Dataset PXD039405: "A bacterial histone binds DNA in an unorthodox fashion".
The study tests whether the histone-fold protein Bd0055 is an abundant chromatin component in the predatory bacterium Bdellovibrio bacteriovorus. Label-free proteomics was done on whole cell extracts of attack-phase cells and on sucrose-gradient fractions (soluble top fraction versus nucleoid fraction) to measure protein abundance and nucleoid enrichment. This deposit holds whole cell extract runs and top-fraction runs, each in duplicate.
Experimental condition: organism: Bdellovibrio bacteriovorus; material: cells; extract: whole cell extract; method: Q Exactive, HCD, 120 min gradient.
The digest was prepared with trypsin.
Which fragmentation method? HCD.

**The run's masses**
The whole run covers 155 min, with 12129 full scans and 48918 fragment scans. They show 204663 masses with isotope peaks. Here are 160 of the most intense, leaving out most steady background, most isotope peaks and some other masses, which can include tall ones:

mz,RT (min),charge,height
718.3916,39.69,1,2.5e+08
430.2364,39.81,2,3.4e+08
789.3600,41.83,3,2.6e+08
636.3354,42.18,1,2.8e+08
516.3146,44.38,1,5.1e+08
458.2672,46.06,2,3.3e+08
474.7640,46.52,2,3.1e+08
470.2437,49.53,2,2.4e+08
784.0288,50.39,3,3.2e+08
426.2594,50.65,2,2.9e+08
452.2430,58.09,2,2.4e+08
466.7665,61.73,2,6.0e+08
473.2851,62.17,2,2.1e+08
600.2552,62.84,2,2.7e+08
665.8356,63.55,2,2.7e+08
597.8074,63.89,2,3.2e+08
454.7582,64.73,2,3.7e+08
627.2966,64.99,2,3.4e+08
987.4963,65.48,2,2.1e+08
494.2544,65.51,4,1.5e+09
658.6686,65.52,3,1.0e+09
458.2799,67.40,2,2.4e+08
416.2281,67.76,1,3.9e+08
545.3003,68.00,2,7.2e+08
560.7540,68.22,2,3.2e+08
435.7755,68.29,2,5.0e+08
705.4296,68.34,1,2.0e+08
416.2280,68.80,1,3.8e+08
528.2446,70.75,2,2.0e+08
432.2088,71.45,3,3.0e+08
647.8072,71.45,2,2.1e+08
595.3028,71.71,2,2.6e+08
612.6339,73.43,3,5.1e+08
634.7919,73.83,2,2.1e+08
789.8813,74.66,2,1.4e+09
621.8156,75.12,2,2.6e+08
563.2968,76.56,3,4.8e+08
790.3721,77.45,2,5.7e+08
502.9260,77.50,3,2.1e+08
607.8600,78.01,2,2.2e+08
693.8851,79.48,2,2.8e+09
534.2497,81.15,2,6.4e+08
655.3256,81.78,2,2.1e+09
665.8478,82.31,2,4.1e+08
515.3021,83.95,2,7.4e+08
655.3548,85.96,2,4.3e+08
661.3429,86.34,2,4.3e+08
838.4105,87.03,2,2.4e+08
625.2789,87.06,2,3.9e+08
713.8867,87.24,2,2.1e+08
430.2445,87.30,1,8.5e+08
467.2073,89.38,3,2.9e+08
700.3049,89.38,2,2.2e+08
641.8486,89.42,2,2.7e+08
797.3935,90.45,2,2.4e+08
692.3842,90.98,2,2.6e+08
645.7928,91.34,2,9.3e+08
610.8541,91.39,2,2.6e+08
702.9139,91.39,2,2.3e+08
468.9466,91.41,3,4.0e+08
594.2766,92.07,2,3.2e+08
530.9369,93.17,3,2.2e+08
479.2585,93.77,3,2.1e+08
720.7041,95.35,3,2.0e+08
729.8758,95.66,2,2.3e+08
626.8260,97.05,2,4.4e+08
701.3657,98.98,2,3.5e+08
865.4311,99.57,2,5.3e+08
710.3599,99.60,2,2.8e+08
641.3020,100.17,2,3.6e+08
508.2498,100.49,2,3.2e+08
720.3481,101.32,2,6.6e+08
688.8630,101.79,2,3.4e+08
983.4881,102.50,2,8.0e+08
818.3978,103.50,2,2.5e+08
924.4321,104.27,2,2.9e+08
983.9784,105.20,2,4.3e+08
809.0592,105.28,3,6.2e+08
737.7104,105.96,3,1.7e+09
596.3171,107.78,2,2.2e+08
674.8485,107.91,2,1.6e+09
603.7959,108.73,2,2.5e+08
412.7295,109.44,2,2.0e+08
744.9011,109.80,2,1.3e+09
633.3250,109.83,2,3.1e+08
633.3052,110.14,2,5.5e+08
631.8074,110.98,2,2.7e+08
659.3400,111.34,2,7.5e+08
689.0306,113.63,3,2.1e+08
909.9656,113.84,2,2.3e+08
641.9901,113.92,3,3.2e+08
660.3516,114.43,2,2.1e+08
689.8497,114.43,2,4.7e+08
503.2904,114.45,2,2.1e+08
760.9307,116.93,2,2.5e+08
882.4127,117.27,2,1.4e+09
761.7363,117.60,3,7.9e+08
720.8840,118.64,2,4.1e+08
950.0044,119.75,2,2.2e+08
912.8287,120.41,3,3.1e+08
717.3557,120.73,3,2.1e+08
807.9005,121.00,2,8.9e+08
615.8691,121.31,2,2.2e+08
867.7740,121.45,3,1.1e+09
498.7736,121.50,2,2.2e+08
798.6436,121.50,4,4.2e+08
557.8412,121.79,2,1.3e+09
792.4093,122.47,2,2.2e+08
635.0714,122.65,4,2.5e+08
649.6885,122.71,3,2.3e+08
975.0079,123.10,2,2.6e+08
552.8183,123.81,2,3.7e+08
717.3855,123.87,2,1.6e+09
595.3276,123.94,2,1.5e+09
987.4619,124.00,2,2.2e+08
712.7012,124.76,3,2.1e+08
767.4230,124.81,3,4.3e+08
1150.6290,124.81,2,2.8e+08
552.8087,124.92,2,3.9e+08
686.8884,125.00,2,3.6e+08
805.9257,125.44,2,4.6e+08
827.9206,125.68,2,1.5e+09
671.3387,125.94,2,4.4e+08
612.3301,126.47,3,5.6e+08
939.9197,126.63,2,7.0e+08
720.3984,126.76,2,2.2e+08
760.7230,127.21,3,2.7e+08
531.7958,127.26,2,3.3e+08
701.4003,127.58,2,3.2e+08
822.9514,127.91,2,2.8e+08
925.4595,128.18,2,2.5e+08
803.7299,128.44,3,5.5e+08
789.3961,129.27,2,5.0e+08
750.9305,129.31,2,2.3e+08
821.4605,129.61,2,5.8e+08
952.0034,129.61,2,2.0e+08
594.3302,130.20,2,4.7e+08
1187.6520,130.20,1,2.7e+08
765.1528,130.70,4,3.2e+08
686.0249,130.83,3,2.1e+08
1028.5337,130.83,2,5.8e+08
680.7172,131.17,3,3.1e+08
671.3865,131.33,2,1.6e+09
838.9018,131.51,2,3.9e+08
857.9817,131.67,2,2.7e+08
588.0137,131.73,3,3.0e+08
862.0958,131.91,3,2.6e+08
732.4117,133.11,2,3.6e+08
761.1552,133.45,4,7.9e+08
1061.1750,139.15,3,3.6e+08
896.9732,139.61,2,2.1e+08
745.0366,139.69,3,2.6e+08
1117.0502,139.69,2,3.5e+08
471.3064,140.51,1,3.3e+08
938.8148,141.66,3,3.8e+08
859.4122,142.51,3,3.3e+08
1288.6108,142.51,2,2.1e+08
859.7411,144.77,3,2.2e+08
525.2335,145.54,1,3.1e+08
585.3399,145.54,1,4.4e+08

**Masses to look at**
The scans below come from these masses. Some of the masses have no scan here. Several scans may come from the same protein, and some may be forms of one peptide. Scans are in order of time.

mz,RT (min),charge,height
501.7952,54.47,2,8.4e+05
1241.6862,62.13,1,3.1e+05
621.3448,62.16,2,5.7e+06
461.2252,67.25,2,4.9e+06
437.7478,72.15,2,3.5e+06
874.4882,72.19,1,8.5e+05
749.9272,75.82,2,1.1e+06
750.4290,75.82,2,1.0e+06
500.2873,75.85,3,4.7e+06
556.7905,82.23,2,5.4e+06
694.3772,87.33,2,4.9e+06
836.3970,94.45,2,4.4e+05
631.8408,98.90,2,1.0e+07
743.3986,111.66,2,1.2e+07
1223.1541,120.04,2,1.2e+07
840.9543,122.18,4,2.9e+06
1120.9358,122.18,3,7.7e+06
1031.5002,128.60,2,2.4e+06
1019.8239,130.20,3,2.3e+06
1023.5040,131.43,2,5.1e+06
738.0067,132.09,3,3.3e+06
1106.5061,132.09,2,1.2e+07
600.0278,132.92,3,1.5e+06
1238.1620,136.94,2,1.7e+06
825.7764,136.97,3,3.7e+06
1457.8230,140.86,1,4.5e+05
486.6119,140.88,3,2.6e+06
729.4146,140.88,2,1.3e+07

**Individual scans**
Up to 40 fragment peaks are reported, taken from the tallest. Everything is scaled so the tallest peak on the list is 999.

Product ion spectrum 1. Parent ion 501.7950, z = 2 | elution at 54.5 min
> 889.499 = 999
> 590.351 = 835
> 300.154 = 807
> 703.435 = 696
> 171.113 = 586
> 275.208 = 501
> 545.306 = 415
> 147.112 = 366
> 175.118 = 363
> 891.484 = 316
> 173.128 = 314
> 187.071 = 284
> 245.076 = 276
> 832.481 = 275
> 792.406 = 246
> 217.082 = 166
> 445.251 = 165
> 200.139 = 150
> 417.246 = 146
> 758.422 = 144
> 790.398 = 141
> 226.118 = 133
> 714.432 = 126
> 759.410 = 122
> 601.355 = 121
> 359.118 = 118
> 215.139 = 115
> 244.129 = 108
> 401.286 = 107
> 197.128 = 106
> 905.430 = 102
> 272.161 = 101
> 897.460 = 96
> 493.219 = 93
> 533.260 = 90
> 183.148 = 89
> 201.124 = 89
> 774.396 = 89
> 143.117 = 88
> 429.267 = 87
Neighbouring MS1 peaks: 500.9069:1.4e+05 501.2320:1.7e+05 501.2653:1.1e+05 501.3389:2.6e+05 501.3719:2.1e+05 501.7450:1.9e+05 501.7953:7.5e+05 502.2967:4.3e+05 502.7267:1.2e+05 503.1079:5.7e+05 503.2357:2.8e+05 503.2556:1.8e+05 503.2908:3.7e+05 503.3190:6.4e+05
Peak assignments:
143.117,a2
147.112,y1
171.113,b2
173.128,int IS-CO
187.071,int GE
201.124,int IS
244.129,int DK
272.161,a3
275.208,y2
300.154,b3
445.251,y8^2
590.351,y5
703.435,y6
832.481,y7
889.499,y8
Top hit: LGEISLDKK
Match probability: 99%

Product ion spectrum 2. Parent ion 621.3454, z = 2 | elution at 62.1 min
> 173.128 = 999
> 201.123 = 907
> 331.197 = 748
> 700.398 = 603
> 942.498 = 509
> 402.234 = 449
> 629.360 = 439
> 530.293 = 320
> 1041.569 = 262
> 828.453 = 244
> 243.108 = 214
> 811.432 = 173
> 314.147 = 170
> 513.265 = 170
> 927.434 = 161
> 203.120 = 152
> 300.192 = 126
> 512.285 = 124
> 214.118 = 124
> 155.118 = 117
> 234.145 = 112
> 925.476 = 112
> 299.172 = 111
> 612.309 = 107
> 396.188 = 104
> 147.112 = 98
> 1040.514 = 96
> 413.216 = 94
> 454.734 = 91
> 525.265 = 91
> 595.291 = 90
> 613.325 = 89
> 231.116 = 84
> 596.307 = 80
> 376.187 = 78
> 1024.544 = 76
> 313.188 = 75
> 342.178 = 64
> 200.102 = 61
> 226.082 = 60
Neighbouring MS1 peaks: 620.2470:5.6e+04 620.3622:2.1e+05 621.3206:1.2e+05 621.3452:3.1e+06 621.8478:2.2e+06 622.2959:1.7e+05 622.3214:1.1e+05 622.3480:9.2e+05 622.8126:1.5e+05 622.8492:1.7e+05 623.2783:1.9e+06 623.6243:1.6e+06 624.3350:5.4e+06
Peak assignments:
147.112,y1
173.128,a2
200.102,int QA
201.123,b2
214.118,int VN
234.145,y2
243.108,int NQ
299.172,int QAV
300.192,b3
313.188,y3-H2O
314.147,int NQA
331.197,y3
342.178,int VNQ
402.234,y4
413.216,int VNQA
512.285,y5-H2O
513.265,y5-NH3
525.265,b5-NH3
530.293,y5
596.307,b6-NH3
613.325,b6
629.360,y6
700.398,y7
811.432,y8-NH3
828.453,y8
925.476,y9-NH3
942.498,y9
1024.544,y10-NH3
1041.569,y10
Top hit: SLVNQAVQAPSK
Match probability: 99%

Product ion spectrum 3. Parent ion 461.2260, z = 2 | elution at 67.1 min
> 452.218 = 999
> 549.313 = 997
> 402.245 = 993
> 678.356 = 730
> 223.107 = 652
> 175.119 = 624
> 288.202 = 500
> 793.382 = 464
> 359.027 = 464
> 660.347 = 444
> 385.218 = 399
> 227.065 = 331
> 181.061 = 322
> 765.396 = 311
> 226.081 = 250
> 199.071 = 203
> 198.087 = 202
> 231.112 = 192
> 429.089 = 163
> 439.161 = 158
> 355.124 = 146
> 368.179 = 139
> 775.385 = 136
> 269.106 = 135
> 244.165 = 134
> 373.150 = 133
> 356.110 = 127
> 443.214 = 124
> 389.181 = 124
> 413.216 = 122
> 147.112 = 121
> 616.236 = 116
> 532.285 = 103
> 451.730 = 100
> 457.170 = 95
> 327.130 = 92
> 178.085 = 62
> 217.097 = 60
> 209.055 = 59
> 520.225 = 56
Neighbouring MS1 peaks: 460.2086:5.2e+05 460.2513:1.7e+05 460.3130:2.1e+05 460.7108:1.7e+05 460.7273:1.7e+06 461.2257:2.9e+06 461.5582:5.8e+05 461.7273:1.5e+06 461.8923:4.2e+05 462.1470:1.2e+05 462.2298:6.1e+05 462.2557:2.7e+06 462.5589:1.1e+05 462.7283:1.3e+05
Peak assignments:
175.119,y1
226.081,b2-H2O
227.065,b2-NH3
288.202,y2
355.124,b3-H2O
356.110,b3-NH3
385.218,y3-NH3
402.245,y3
452.218,parent-H2O^2
532.285,y4-NH3
549.313,y4
616.236,b5-H2O
660.347,y5-H2O
678.356,y5
793.382,y6
Top hit: QDEFNLR
Match probability: 70%
Other candidates: QDEFNIR (confidence 25%)
The I/L forms fit the peaks equally well.

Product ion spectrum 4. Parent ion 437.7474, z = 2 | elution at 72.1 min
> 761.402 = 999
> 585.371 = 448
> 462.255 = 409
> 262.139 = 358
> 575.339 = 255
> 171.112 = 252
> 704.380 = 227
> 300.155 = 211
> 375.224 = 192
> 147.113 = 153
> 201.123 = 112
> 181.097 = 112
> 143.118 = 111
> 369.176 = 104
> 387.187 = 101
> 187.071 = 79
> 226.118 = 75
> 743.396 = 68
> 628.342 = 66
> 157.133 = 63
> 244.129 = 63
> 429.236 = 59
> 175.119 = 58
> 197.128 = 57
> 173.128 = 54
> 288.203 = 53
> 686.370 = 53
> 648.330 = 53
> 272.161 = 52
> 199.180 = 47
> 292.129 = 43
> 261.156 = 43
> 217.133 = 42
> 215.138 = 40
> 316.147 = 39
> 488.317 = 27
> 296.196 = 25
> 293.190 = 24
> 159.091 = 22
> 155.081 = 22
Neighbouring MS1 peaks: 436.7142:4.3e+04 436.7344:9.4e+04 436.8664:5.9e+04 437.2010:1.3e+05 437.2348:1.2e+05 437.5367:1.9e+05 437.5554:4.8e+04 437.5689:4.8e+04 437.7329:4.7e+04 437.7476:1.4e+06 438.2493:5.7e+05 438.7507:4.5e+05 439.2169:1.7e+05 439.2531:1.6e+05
Against scan 1, the neutral mass is about 128.10 Da lighter. Recurring here: scan 1's b2, b3 and y1. Shifted by that mass: scan 1's y5 to 462.255 (y4 here), y6 to 575.339 (y5 here), y7 to 704.380 (y6 here), y8 to 761.402 (y7 here).
Peak assignments:
143.118,a2
147.113,y1
171.112,b2
173.128,int IS-CO
187.071,int GE
201.123,int IS
244.129,y2-H2O
262.139,y2
272.161,a3
300.155,b3
316.147,int SLD
375.224,y3
387.187,int GEIS
429.236,parent-NH3^2
462.255,y4
575.339,y5
686.370,y6-H2O
704.380,y6
743.396,y7-H2O
761.402,y7
Top hit: LGEISLDK
Match probability: 99%

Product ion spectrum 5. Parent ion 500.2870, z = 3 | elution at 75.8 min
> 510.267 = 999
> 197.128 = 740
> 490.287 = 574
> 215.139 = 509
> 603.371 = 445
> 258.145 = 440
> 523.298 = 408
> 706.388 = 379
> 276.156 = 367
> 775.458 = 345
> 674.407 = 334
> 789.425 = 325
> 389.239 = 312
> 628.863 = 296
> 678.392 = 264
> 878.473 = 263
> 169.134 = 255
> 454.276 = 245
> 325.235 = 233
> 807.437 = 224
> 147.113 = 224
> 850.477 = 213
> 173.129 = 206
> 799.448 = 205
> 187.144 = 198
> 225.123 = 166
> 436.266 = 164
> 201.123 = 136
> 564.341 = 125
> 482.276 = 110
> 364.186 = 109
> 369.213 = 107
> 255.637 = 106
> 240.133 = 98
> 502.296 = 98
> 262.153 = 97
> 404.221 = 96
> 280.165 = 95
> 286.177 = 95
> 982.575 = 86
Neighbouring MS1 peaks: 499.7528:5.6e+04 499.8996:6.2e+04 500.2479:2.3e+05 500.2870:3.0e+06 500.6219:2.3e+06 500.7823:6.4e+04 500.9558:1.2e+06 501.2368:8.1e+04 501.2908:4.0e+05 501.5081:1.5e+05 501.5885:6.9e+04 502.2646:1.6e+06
Peak assignments:
147.113,y1
169.134,int PV-CO
173.129,int VT-CO
197.128,int PV
201.123,int VT
215.139,a2
225.123,b2-H2O
255.637,b4-H2O^2
258.145,y2-H2O
276.156,y2
286.177,int TAL
369.213,int PVTA
389.239,y3
404.221,b7-H2O^2
454.276,int RPVT
482.276,int ERPV
490.287,y4
510.267,b4-H2O
564.341,y10^2
603.371,y5
628.863,y11^2
674.407,y6
706.388,b6-H2O
775.458,y7
807.437,b7-H2O
878.473,b8-H2O
Top hit: EIERPVTALTIEK
Match probability: 99%

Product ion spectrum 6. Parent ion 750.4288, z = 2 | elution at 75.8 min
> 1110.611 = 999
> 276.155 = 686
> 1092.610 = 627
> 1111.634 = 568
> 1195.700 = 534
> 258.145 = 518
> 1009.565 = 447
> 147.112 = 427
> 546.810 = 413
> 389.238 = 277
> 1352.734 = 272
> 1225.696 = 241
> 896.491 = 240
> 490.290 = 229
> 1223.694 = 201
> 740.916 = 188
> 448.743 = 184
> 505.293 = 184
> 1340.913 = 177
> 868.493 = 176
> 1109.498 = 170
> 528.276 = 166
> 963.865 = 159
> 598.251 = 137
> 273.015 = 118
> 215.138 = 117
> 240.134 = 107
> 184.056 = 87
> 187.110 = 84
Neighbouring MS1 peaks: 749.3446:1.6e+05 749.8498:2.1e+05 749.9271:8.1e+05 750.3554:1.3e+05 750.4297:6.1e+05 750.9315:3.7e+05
Peak assignments:
147.112,y1
215.138,a2
258.145,y2-H2O
276.155,y2
389.238,y3
448.743,b8^2
490.290,y4
528.276,b4
546.810,b10-H2O^2
740.916,parent-H2O^2
1009.565,b9
1092.610,b10-H2O
1110.611,b10
1195.700,a11
1223.694,b11
1352.734,b12
Top hit: EIERPVTALTIEK isolated at M+1
Match probability: 99%

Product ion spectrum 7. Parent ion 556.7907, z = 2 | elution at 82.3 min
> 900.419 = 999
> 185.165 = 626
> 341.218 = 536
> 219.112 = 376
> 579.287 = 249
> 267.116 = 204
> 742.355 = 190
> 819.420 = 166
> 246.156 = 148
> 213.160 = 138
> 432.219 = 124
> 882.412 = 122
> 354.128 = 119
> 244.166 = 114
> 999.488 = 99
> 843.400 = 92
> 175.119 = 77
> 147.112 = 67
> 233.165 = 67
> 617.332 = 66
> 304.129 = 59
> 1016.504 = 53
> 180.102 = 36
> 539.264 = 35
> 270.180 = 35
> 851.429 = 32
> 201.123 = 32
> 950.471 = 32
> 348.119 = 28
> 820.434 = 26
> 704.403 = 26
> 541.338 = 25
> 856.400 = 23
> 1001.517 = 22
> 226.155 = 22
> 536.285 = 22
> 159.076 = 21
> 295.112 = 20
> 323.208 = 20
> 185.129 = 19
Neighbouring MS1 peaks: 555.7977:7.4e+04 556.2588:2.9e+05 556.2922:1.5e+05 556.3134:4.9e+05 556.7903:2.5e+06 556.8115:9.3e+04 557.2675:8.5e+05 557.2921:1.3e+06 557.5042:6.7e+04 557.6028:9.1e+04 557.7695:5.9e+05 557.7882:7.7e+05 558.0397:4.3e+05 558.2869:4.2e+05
Peak assignments:
159.076,int GT
175.119,y1
185.165,a2
213.160,b2
246.156,y2
270.180,b3
432.219,y4
579.287,y5
742.355,y6
843.400,y7
882.412,y8-H2O
900.419,y8
999.488,y9
Top hit: LVGTYFGEAR
Match probability: 99%

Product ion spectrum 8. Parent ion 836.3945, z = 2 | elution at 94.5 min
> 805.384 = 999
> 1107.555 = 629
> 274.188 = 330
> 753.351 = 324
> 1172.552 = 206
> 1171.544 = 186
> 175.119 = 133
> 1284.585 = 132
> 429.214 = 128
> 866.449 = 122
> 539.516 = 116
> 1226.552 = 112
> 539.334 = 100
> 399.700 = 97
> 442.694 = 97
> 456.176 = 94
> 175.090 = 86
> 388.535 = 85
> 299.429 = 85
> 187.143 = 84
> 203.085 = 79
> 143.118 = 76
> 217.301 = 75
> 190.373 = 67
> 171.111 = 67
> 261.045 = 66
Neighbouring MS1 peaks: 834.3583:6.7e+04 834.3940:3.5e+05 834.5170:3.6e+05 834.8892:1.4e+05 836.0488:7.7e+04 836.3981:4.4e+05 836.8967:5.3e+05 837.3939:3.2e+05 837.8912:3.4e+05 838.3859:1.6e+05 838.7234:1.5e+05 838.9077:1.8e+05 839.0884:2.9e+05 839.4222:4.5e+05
Peak assignments:
175.090,a2
175.119,y1
203.085,b2
274.188,y2
753.351,y6
1171.544,y10
1172.552,y10 13C
Top hit: AMGQISAM[Oxidation]LSYNDVR
Match probability: 90%

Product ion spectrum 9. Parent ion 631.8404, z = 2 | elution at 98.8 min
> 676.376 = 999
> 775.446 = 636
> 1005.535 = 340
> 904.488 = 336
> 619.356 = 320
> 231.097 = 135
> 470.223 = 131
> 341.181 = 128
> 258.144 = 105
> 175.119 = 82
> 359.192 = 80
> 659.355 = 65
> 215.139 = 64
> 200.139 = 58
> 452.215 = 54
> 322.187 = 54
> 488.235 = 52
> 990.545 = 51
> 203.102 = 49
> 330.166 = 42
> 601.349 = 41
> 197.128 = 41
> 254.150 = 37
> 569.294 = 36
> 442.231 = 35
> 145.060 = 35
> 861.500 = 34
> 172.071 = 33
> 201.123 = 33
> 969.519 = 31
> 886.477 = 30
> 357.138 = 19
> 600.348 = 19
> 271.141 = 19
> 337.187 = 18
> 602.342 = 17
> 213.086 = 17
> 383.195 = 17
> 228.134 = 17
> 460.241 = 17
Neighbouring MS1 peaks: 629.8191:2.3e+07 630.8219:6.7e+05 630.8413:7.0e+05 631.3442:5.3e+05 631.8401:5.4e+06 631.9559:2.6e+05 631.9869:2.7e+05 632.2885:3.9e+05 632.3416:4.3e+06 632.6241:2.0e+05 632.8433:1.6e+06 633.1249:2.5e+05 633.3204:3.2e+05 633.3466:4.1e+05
Peak assignments:
145.060,b2
175.119,y1
197.128,int LT-H2O
201.123,int TV
203.102,int TE-CO
213.086,int TE-H2O
215.139,int LT
231.097,int TE
254.150,int VGP
258.144,b3
322.187,y2
330.166,int TEV
341.181,b4-H2O
359.192,b4
383.195,int EVGP
460.241,a5
470.223,b5-H2O
488.235,b5
569.294,b6-H2O
601.349,y5-H2O
619.356,y5
659.355,y6-NH3
676.376,y6
775.446,y7
886.477,y8-H2O
904.488,y8
1005.535,y9
Top hit: SGLTEVGPTVFR
Match probability: 99%

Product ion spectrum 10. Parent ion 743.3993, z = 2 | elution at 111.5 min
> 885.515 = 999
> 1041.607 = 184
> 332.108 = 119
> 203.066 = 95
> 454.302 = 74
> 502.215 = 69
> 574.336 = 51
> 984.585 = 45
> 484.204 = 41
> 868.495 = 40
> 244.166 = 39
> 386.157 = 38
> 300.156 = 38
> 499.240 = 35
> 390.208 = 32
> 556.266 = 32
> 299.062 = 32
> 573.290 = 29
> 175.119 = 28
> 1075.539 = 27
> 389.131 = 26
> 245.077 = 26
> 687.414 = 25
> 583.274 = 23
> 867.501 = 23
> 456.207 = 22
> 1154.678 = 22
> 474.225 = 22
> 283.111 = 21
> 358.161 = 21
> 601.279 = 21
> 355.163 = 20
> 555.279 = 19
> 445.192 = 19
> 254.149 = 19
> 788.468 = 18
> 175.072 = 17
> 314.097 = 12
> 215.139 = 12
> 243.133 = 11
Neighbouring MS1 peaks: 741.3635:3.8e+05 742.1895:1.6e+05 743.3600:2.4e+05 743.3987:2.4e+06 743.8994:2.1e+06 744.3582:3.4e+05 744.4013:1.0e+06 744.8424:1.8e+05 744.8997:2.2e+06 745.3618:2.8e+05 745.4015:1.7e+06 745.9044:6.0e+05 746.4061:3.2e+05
Peak assignments:
175.072,a2
175.119,y1
203.066,b2
215.139,int TI
243.133,int EL
245.077,int DE
254.149,int GVP
300.156,int ELG
314.097,b3-H2O
332.108,b3
358.161,int DEL
390.208,y3
445.192,b4
484.204,b5-H2O
502.215,b5
573.290,a6
574.336,y5
583.274,b6-H2O
601.279,b6
687.414,y6
788.468,y7
867.501,y8-H2O
868.495,y8-NH3
885.515,y8
984.585,y9
1041.607,y10
1154.678,y11
Top hit: SDELGVPTIALSQR
Match probability: 99%

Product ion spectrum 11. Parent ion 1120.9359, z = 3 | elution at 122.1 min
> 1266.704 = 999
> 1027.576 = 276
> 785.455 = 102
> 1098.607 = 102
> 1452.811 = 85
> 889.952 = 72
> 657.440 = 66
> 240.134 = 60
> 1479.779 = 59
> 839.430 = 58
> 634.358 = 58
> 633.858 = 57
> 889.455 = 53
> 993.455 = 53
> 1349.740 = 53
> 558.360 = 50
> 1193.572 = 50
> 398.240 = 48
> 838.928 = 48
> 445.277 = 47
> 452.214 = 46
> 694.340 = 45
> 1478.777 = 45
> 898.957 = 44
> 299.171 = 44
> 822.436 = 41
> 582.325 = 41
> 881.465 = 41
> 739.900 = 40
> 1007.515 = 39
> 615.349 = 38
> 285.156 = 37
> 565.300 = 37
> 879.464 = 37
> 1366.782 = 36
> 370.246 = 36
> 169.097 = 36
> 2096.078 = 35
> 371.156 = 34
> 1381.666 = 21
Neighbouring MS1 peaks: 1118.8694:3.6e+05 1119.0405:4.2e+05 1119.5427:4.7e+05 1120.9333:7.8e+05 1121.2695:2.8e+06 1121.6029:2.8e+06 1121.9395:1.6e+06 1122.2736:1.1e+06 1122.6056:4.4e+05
Peak assignments:
169.097,int PA
240.134,int PAA
285.156,b4
299.171,int LGQ
370.246,y3-H2O
371.156,int PSAD
398.240,b5
445.277,y4
452.214,int PPEQ
558.360,y5
565.300,int PPEQI
582.325,b7-H2O
633.858,y13^2
634.358,y13^2 13C
657.440,y6
694.340,int PPEQIE
739.900,b15^2
785.455,b9
838.928,b17-H2O^2
839.430,b17-NH3^2
889.455,b18-H2O^2
889.952,b18-NH3^2
1027.576,y10
1098.607,y11
1266.704,y13
1349.740,b14
1452.811,y15
1478.777,b15
1479.779,b15 13C
Top hit: AVGGLTTGKPPEQIESETLSVPAAPSADVLGQLK
Match probability: 90%

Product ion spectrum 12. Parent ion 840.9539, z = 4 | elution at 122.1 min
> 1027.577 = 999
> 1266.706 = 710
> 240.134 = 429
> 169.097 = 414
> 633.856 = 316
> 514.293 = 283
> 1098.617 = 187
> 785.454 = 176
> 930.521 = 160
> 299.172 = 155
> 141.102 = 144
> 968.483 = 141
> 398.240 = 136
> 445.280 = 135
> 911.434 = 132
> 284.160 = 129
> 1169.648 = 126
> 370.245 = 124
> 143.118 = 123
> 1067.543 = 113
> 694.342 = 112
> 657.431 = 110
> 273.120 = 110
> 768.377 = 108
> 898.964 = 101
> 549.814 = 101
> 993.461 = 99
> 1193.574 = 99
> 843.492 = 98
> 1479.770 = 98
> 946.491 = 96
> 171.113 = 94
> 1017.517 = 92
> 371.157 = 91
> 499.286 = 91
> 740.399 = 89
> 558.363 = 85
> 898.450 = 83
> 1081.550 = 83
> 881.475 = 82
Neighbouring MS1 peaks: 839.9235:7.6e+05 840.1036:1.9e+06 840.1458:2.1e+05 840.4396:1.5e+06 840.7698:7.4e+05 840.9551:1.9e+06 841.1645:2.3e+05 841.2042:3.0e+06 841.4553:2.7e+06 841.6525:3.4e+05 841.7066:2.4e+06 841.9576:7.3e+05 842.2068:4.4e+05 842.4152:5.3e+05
Same neutral mass as scan 11, in a different charge state and at about the same time. Shared peaks include that scan's b9, y4, y5, y6, y10, y11, y13 and y13^2.
Peak assignments:
141.102,int PA-CO
143.118,a2
169.097,int PA
171.113,b2
240.134,int PAA
284.160,int SVP
299.172,int LGQ
370.245,y3-H2O
371.157,int PSAD
398.240,b5
445.280,y4
499.286,b6
514.293,y10^2
549.814,y11^2
558.363,y5
633.856,y13^2
657.431,y6
694.342,int PPEQIE
785.454,b9
843.492,y8
898.450,b18^2
930.521,y9
946.491,b19-NH3^2
1027.577,y10
1098.617,y11
1169.648,y12
1266.706,y13
Top hit: AVGGLTTGKPPEQIESETLSVPAAPSADVLGQLK
Match probability: 90%

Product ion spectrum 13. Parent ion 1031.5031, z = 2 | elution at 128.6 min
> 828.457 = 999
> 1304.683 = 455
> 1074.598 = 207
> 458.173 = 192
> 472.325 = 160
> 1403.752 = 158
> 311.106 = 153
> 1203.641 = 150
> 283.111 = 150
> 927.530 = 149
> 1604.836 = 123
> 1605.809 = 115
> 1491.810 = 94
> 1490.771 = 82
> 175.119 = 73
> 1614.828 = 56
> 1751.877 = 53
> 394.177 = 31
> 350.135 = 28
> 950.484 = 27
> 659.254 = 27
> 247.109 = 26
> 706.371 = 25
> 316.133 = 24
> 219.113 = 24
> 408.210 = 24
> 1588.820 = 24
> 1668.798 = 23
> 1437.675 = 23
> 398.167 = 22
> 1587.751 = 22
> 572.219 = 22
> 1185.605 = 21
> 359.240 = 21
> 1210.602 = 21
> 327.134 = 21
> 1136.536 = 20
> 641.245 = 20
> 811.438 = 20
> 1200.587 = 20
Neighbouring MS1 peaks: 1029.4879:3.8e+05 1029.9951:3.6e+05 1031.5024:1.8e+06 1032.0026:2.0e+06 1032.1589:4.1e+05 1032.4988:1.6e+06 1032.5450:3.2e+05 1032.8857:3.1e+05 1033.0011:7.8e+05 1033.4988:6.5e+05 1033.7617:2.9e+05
Peak assignments:
175.119,y1
247.109,b2-CH4SO
283.111,a2
311.106,b2
359.240,y3
394.177,b3-CH4SO
458.173,b3
472.325,y4
572.219,b4
641.245,b5-H2O
659.254,b5
811.438,y8-NH3
828.457,y8
927.530,y9
1074.598,y10
1185.605,y11-H2O
1203.641,y11
1304.683,y12
1403.752,y13
1490.771,y14
1604.836,y15
1751.877,y16
Top hit: M[Oxidation]YFNSVTEFVPGSDLALR
Match probability: 99%

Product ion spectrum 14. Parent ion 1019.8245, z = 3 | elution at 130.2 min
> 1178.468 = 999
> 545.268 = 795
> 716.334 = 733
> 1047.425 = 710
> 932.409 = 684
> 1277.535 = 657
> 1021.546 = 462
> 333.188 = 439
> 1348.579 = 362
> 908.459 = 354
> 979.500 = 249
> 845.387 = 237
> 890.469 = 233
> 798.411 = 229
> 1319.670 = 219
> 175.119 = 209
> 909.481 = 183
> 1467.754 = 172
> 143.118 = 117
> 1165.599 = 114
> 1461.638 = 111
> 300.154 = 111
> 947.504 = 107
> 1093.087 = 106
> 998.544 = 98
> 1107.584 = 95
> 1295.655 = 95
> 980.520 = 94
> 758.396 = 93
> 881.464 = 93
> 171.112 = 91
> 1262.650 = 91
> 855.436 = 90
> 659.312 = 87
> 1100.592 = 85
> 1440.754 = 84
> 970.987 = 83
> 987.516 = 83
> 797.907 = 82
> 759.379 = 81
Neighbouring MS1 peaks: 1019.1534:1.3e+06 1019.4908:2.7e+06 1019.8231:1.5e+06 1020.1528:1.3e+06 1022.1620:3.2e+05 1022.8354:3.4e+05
Peak assignments:
143.118,a2
171.112,b2
175.119,y1
300.154,b3
333.188,y3
545.268,y5
659.312,y6
716.334,y7
797.907,b16^2
798.411,b16^2 13C
845.387,y8
881.464,b18-NH3^2
890.469,b9-H2O
908.459,b9
932.409,y9
1021.546,b10
1047.425,y10
1100.592,b11-H2O
1178.468,y11
1262.650,b13
1277.535,y12
1319.670,b14
1348.579,y13
1461.638,y14
Top hit: GLEMGLGLHIPGSGFQLAVMDSEGNPDSAR isolated at M+2
Match probability: 90%
Other candidates: GLEMGLGLHIPGSGFQ[Deamidated]LAVMDSEGNPDSAR isolated at M+1 (confidence 5%)
The 1 Da shift has two readings: isotope or deamidation.

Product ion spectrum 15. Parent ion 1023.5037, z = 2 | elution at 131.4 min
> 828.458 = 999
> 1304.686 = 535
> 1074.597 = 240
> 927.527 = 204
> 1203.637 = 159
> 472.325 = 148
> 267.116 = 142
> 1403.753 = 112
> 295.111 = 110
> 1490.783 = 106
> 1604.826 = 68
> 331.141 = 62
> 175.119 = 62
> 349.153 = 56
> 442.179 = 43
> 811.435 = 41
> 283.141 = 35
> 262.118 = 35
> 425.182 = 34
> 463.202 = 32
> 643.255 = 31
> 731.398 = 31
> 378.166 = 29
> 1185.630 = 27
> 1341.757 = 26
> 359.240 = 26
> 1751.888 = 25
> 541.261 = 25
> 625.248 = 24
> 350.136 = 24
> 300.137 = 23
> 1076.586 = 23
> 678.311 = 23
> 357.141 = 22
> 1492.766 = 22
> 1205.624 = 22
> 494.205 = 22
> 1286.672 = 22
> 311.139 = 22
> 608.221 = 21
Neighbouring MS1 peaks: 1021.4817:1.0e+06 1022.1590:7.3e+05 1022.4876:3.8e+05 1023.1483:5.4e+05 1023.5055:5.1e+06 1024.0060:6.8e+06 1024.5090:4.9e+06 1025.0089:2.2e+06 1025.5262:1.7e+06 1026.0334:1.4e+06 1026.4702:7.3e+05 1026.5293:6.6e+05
Relative to scan 13, the neutral mass is about 16.00 Da lighter. The peaks in common include that scan's y9, y10, y11, y12, y13, y14, y15 and y16. Moved by the same mass: scan 13's b2 to 295.111, b3 to 442.179, b5 to 643.255.
Peak assignments:
175.119,y1
262.118,int FN
267.116,a2
295.111,b2
311.139,int YF
331.141,int FNS-H2O
349.153,int FNS
357.141,int PGSD
359.240,y3
378.166,int TEF
425.182,int YFN
442.179,b3
472.325,y4
541.261,int PGSDLA
625.248,b5-H2O
643.255,b5
731.398,y7
811.435,y8-NH3
828.458,y8
927.527,y9
1074.597,y10
1185.630,y11-H2O
1203.637,y11
1286.672,y12-H2O
1304.686,y12
1403.753,y13
1490.783,y14
1604.826,y15
1751.888,y16
Top hit: MYFNSVTEFVPGSDLALR
Match probability: 99%

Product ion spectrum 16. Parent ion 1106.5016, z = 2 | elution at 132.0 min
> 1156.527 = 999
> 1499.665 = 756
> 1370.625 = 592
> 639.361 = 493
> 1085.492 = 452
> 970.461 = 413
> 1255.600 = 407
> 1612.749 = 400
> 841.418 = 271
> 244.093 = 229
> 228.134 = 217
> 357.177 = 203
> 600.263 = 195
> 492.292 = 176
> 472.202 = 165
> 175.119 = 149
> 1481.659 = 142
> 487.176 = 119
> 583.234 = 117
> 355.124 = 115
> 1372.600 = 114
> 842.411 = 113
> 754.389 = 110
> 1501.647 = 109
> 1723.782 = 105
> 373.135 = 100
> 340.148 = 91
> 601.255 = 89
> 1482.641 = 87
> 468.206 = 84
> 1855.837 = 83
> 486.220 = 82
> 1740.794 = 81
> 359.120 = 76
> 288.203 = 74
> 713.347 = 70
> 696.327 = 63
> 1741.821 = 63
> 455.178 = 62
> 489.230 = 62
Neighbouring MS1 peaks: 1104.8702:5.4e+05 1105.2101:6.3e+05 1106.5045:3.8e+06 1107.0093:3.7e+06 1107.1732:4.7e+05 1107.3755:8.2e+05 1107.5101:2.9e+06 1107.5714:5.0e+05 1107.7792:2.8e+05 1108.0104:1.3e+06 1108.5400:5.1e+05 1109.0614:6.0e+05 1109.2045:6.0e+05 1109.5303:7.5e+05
Peak assignments:
175.119,y1
228.134,b2
244.093,int NE
288.203,y2
340.148,b3-NH3
355.124,int EDQ-H2O
357.177,b3
359.120,int NED
373.135,int EDQ
455.178,b4-NH3
472.202,b4
486.220,int EDQL
487.176,int NEDQ
492.292,y4
583.234,b5-NH3
600.263,b5
639.361,y5
696.327,b6-NH3
713.347,b6
754.389,y6
841.418,y7
970.461,y8
1085.492,y9
1156.527,y10
1255.600,y11
1370.625,y12
1481.659,y13-H2O
1482.641,y13-NH3
1499.665,y13
1612.749,y14
1723.782,y15-NH3
1740.794,y15
1855.837,y16
Top hit: LNEDQLEDVADESDFGFLR
Match probability: 99%

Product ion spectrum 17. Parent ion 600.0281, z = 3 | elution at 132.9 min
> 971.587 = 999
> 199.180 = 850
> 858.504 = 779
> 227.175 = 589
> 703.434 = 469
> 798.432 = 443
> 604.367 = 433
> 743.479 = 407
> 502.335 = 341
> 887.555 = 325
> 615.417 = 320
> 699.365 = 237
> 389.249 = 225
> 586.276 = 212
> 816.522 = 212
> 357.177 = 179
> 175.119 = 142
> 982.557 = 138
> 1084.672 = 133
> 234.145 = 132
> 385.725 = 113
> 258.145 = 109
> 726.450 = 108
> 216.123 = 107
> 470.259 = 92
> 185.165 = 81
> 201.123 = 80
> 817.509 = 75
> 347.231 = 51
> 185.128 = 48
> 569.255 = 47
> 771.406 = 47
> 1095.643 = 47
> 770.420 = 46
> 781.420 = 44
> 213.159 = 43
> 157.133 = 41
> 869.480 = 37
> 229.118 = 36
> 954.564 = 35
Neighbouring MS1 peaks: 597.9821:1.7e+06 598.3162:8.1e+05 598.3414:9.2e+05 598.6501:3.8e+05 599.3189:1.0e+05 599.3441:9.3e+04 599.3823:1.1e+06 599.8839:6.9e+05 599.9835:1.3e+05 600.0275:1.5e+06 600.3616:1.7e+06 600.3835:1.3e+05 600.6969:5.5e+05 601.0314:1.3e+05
Peak assignments:
185.165,a2
213.159,b2
234.145,y2
258.145,int GSL
347.231,y3
604.367,y6
699.365,b6
703.434,y7
798.432,b7
816.522,y8
887.555,y9
954.564,a9
982.557,b9
1095.643,b10
Top hit: LVKEDNVIAIVGSLLSK
Match probability: 99%
Likely co-fragmented peptide: LLLDQLITLR (2+), giving y1 175.119, b2 227.175, y3 389.249, y4 502.335, y5 615.417, y6 743.479, y7 858.504, y8 971.587, y9 1084.672

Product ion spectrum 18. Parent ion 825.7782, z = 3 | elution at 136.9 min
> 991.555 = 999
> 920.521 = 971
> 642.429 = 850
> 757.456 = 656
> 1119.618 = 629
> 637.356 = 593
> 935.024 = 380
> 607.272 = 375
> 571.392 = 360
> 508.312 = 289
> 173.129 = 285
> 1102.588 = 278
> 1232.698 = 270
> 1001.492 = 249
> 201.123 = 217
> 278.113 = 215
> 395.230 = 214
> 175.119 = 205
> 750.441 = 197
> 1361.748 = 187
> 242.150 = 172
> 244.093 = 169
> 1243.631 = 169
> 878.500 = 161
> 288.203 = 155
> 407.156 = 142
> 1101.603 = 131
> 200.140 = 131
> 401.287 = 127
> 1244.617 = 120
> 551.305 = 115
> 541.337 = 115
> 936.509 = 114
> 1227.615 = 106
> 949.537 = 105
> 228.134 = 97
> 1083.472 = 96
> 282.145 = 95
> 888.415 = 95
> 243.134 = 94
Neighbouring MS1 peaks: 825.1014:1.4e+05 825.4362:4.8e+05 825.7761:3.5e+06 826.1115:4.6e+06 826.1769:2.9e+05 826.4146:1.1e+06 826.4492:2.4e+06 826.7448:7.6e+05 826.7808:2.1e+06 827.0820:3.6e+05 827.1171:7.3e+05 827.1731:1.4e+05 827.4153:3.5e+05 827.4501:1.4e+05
Peak assignments:
173.129,a2
175.119,y1
201.123,b2
242.150,int IQ
243.134,int IE
244.093,int NE
278.113,int YN
282.145,int PPS
288.203,y2
395.230,int PPSL
401.287,y3
407.156,int YNE
508.312,int PPSLI
551.305,y10-H2O^2
571.392,y5
607.272,b5
637.356,int PPSLIE
642.429,y6
757.456,y7
888.415,b8
920.521,y8
935.024,y17^2
991.555,y9
1001.492,b9
1101.603,y10-H2O
1102.588,y10-NH3
1119.618,y10
1232.698,y11
1243.631,b11
1361.748,y12
Top hit: SLYNEPPSLIEIQAYDAGLILR
Match probability: 99%

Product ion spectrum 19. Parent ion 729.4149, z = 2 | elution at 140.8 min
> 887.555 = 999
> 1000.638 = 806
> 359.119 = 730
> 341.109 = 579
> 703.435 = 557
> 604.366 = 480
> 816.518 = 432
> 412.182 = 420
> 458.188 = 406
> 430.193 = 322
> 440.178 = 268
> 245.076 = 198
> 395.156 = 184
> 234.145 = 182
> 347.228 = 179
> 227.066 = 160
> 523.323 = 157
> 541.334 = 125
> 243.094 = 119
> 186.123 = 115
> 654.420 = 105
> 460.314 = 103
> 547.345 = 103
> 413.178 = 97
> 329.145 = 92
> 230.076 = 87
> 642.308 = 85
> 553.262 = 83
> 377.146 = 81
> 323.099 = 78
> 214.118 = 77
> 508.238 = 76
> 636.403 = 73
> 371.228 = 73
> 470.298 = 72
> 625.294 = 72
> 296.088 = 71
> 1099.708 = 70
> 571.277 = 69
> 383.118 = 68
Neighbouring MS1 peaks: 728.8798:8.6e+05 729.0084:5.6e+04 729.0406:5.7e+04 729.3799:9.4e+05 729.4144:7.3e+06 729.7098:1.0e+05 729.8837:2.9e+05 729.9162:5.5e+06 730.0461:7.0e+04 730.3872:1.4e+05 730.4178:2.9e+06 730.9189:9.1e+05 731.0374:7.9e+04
Compared with scan 17, this peptide measures about 340.25 Da lighter. Recurring here: that scan's y2, y3, y6, y7, y8 and y9. Shifted by that mass: scan 17's b6 to 359.119 (b3 here), b7 to 458.188 (b4 here), b9 to 642.308 (b6 here).
Peak assignments:
186.123,int NV-CO
214.118,int NV
227.066,b2-H2O
230.076,int DN
234.145,y2
245.076,b2
329.145,int DNV
341.109,b3-H2O
347.228,y3
359.119,b3
371.228,int GSLL
430.193,a4
440.178,b4-H2O
458.188,b4
460.314,y4
547.345,y5
553.262,b5-H2O
571.277,b5
604.366,y6
642.308,b6
703.435,y7
816.518,y8
887.555,y9
1000.638,y10
1099.708,y11
Top hit: EDNVIAIVGSLLSK
Match probability: 99%

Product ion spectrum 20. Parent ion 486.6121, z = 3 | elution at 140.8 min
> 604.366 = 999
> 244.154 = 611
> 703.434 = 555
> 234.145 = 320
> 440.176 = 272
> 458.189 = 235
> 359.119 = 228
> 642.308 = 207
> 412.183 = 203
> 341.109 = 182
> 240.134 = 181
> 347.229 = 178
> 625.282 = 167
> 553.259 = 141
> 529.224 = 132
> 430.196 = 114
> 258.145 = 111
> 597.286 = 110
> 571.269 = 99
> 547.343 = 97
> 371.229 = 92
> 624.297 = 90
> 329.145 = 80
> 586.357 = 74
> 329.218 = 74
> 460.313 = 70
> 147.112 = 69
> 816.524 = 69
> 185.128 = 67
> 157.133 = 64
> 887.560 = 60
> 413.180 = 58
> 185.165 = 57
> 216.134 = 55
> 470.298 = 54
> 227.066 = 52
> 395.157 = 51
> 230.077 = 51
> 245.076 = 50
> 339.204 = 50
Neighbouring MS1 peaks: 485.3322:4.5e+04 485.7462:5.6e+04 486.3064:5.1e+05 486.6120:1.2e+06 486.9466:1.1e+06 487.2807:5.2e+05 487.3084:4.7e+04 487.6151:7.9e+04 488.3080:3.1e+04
Same neutral mass as scan 19, at another charge and at about the same time. Recurring here: that scan's y2, y3, y4, y5, y6, y7, y8 and y9.
Peak assignments:
147.112,y1
157.133,int IA-CO
185.128,int IA
216.134,y2-H2O
227.066,b2-H2O
230.077,int DN
234.145,y2
240.134,int GSL-H2O
245.076,b2
258.145,int GSL
329.145,int DNV
329.218,y3-H2O
341.109,b3-H2O
347.229,y3
359.119,b3
371.229,int GSLL
440.176,b4-H2O
458.189,b4
460.313,y4
547.343,y5
553.259,b5-H2O
571.269,b5
586.357,y6-H2O
604.366,y6
624.297,b6-H2O
625.282,b6-NH3
642.308,b6
703.434,y7
816.524,y8
887.560,y9
Top hit: EDNVIAIVGSLLSK
Match probability: 99%

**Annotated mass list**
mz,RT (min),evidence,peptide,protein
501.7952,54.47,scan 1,LGEISLDKK,livJ
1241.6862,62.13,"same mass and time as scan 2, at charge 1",SLVNQAVQAPSK,livJ
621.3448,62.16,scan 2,SLVNQAVQAPSK,livJ
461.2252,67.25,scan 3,QDEFNLR (I or L uncertain),livJ
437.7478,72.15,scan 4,LGEISLDK,livJ
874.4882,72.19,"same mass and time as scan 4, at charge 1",LGEISLDK,livJ
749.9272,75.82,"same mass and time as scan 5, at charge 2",EIERPVTALTIEK,livJ
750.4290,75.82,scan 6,EIERPVTALTIEK isolated at M+1,livJ
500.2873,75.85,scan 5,EIERPVTALTIEK,livJ
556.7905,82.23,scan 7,LVGTYFGEAR,livJ
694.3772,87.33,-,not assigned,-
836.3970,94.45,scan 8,AMGQISAM[Oxidation]LSYNDVR,livJ
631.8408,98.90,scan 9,SGLTEVGPTVFR,livJ
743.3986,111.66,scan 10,SDELGVPTIALSQR,livJ
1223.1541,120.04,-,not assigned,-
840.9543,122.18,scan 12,AVGGLTTGKPPEQIESETLSVPAAPSADVLGQLK,livJ
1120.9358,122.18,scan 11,AVGGLTTGKPPEQIESETLSVPAAPSADVLGQLK,livJ
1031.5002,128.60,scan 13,M[Oxidation]YFNSVTEFVPGSDLALR,livJ
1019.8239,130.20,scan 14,GLEMGLGLHIPGSGFQLAVMDSEGNPDSAR isolated at M+2,livJ
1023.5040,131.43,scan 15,MYFNSVTEFVPGSDLALR,livJ
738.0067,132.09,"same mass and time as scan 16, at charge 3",LNEDQLEDVADESDFGFLR,livJ
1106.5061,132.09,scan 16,LNEDQLEDVADESDFGFLR,livJ
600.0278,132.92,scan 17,LVKEDNVIAIVGSLLSK,livJ
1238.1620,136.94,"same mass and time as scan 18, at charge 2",SLYNEPPSLIEIQAYDAGLILR,livJ
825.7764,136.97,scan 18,SLYNEPPSLIEIQAYDAGLILR,livJ
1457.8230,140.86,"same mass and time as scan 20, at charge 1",EDNVIAIVGSLLSK,livJ
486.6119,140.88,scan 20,EDNVIAIVGSLLSK,livJ
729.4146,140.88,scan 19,EDNVIAIVGSLLSK,livJ

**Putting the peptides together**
- Scans 1, 2, 3, 4, 5, 6, 7, 8, 9, 10, 11, 12, 13, 14, 15, 16, 17, 18, 19 and 20: 16 peptides of Branched-chain amino acid transport system substrate-binding protein (livJ, Q6MGQ1). These scans cover residues 42-87, 105-123, 130-138, 145-162, 201-230, 236-252, 261-286, 359-375, 414-428, 476-497 and 534-546 of its 556 residues.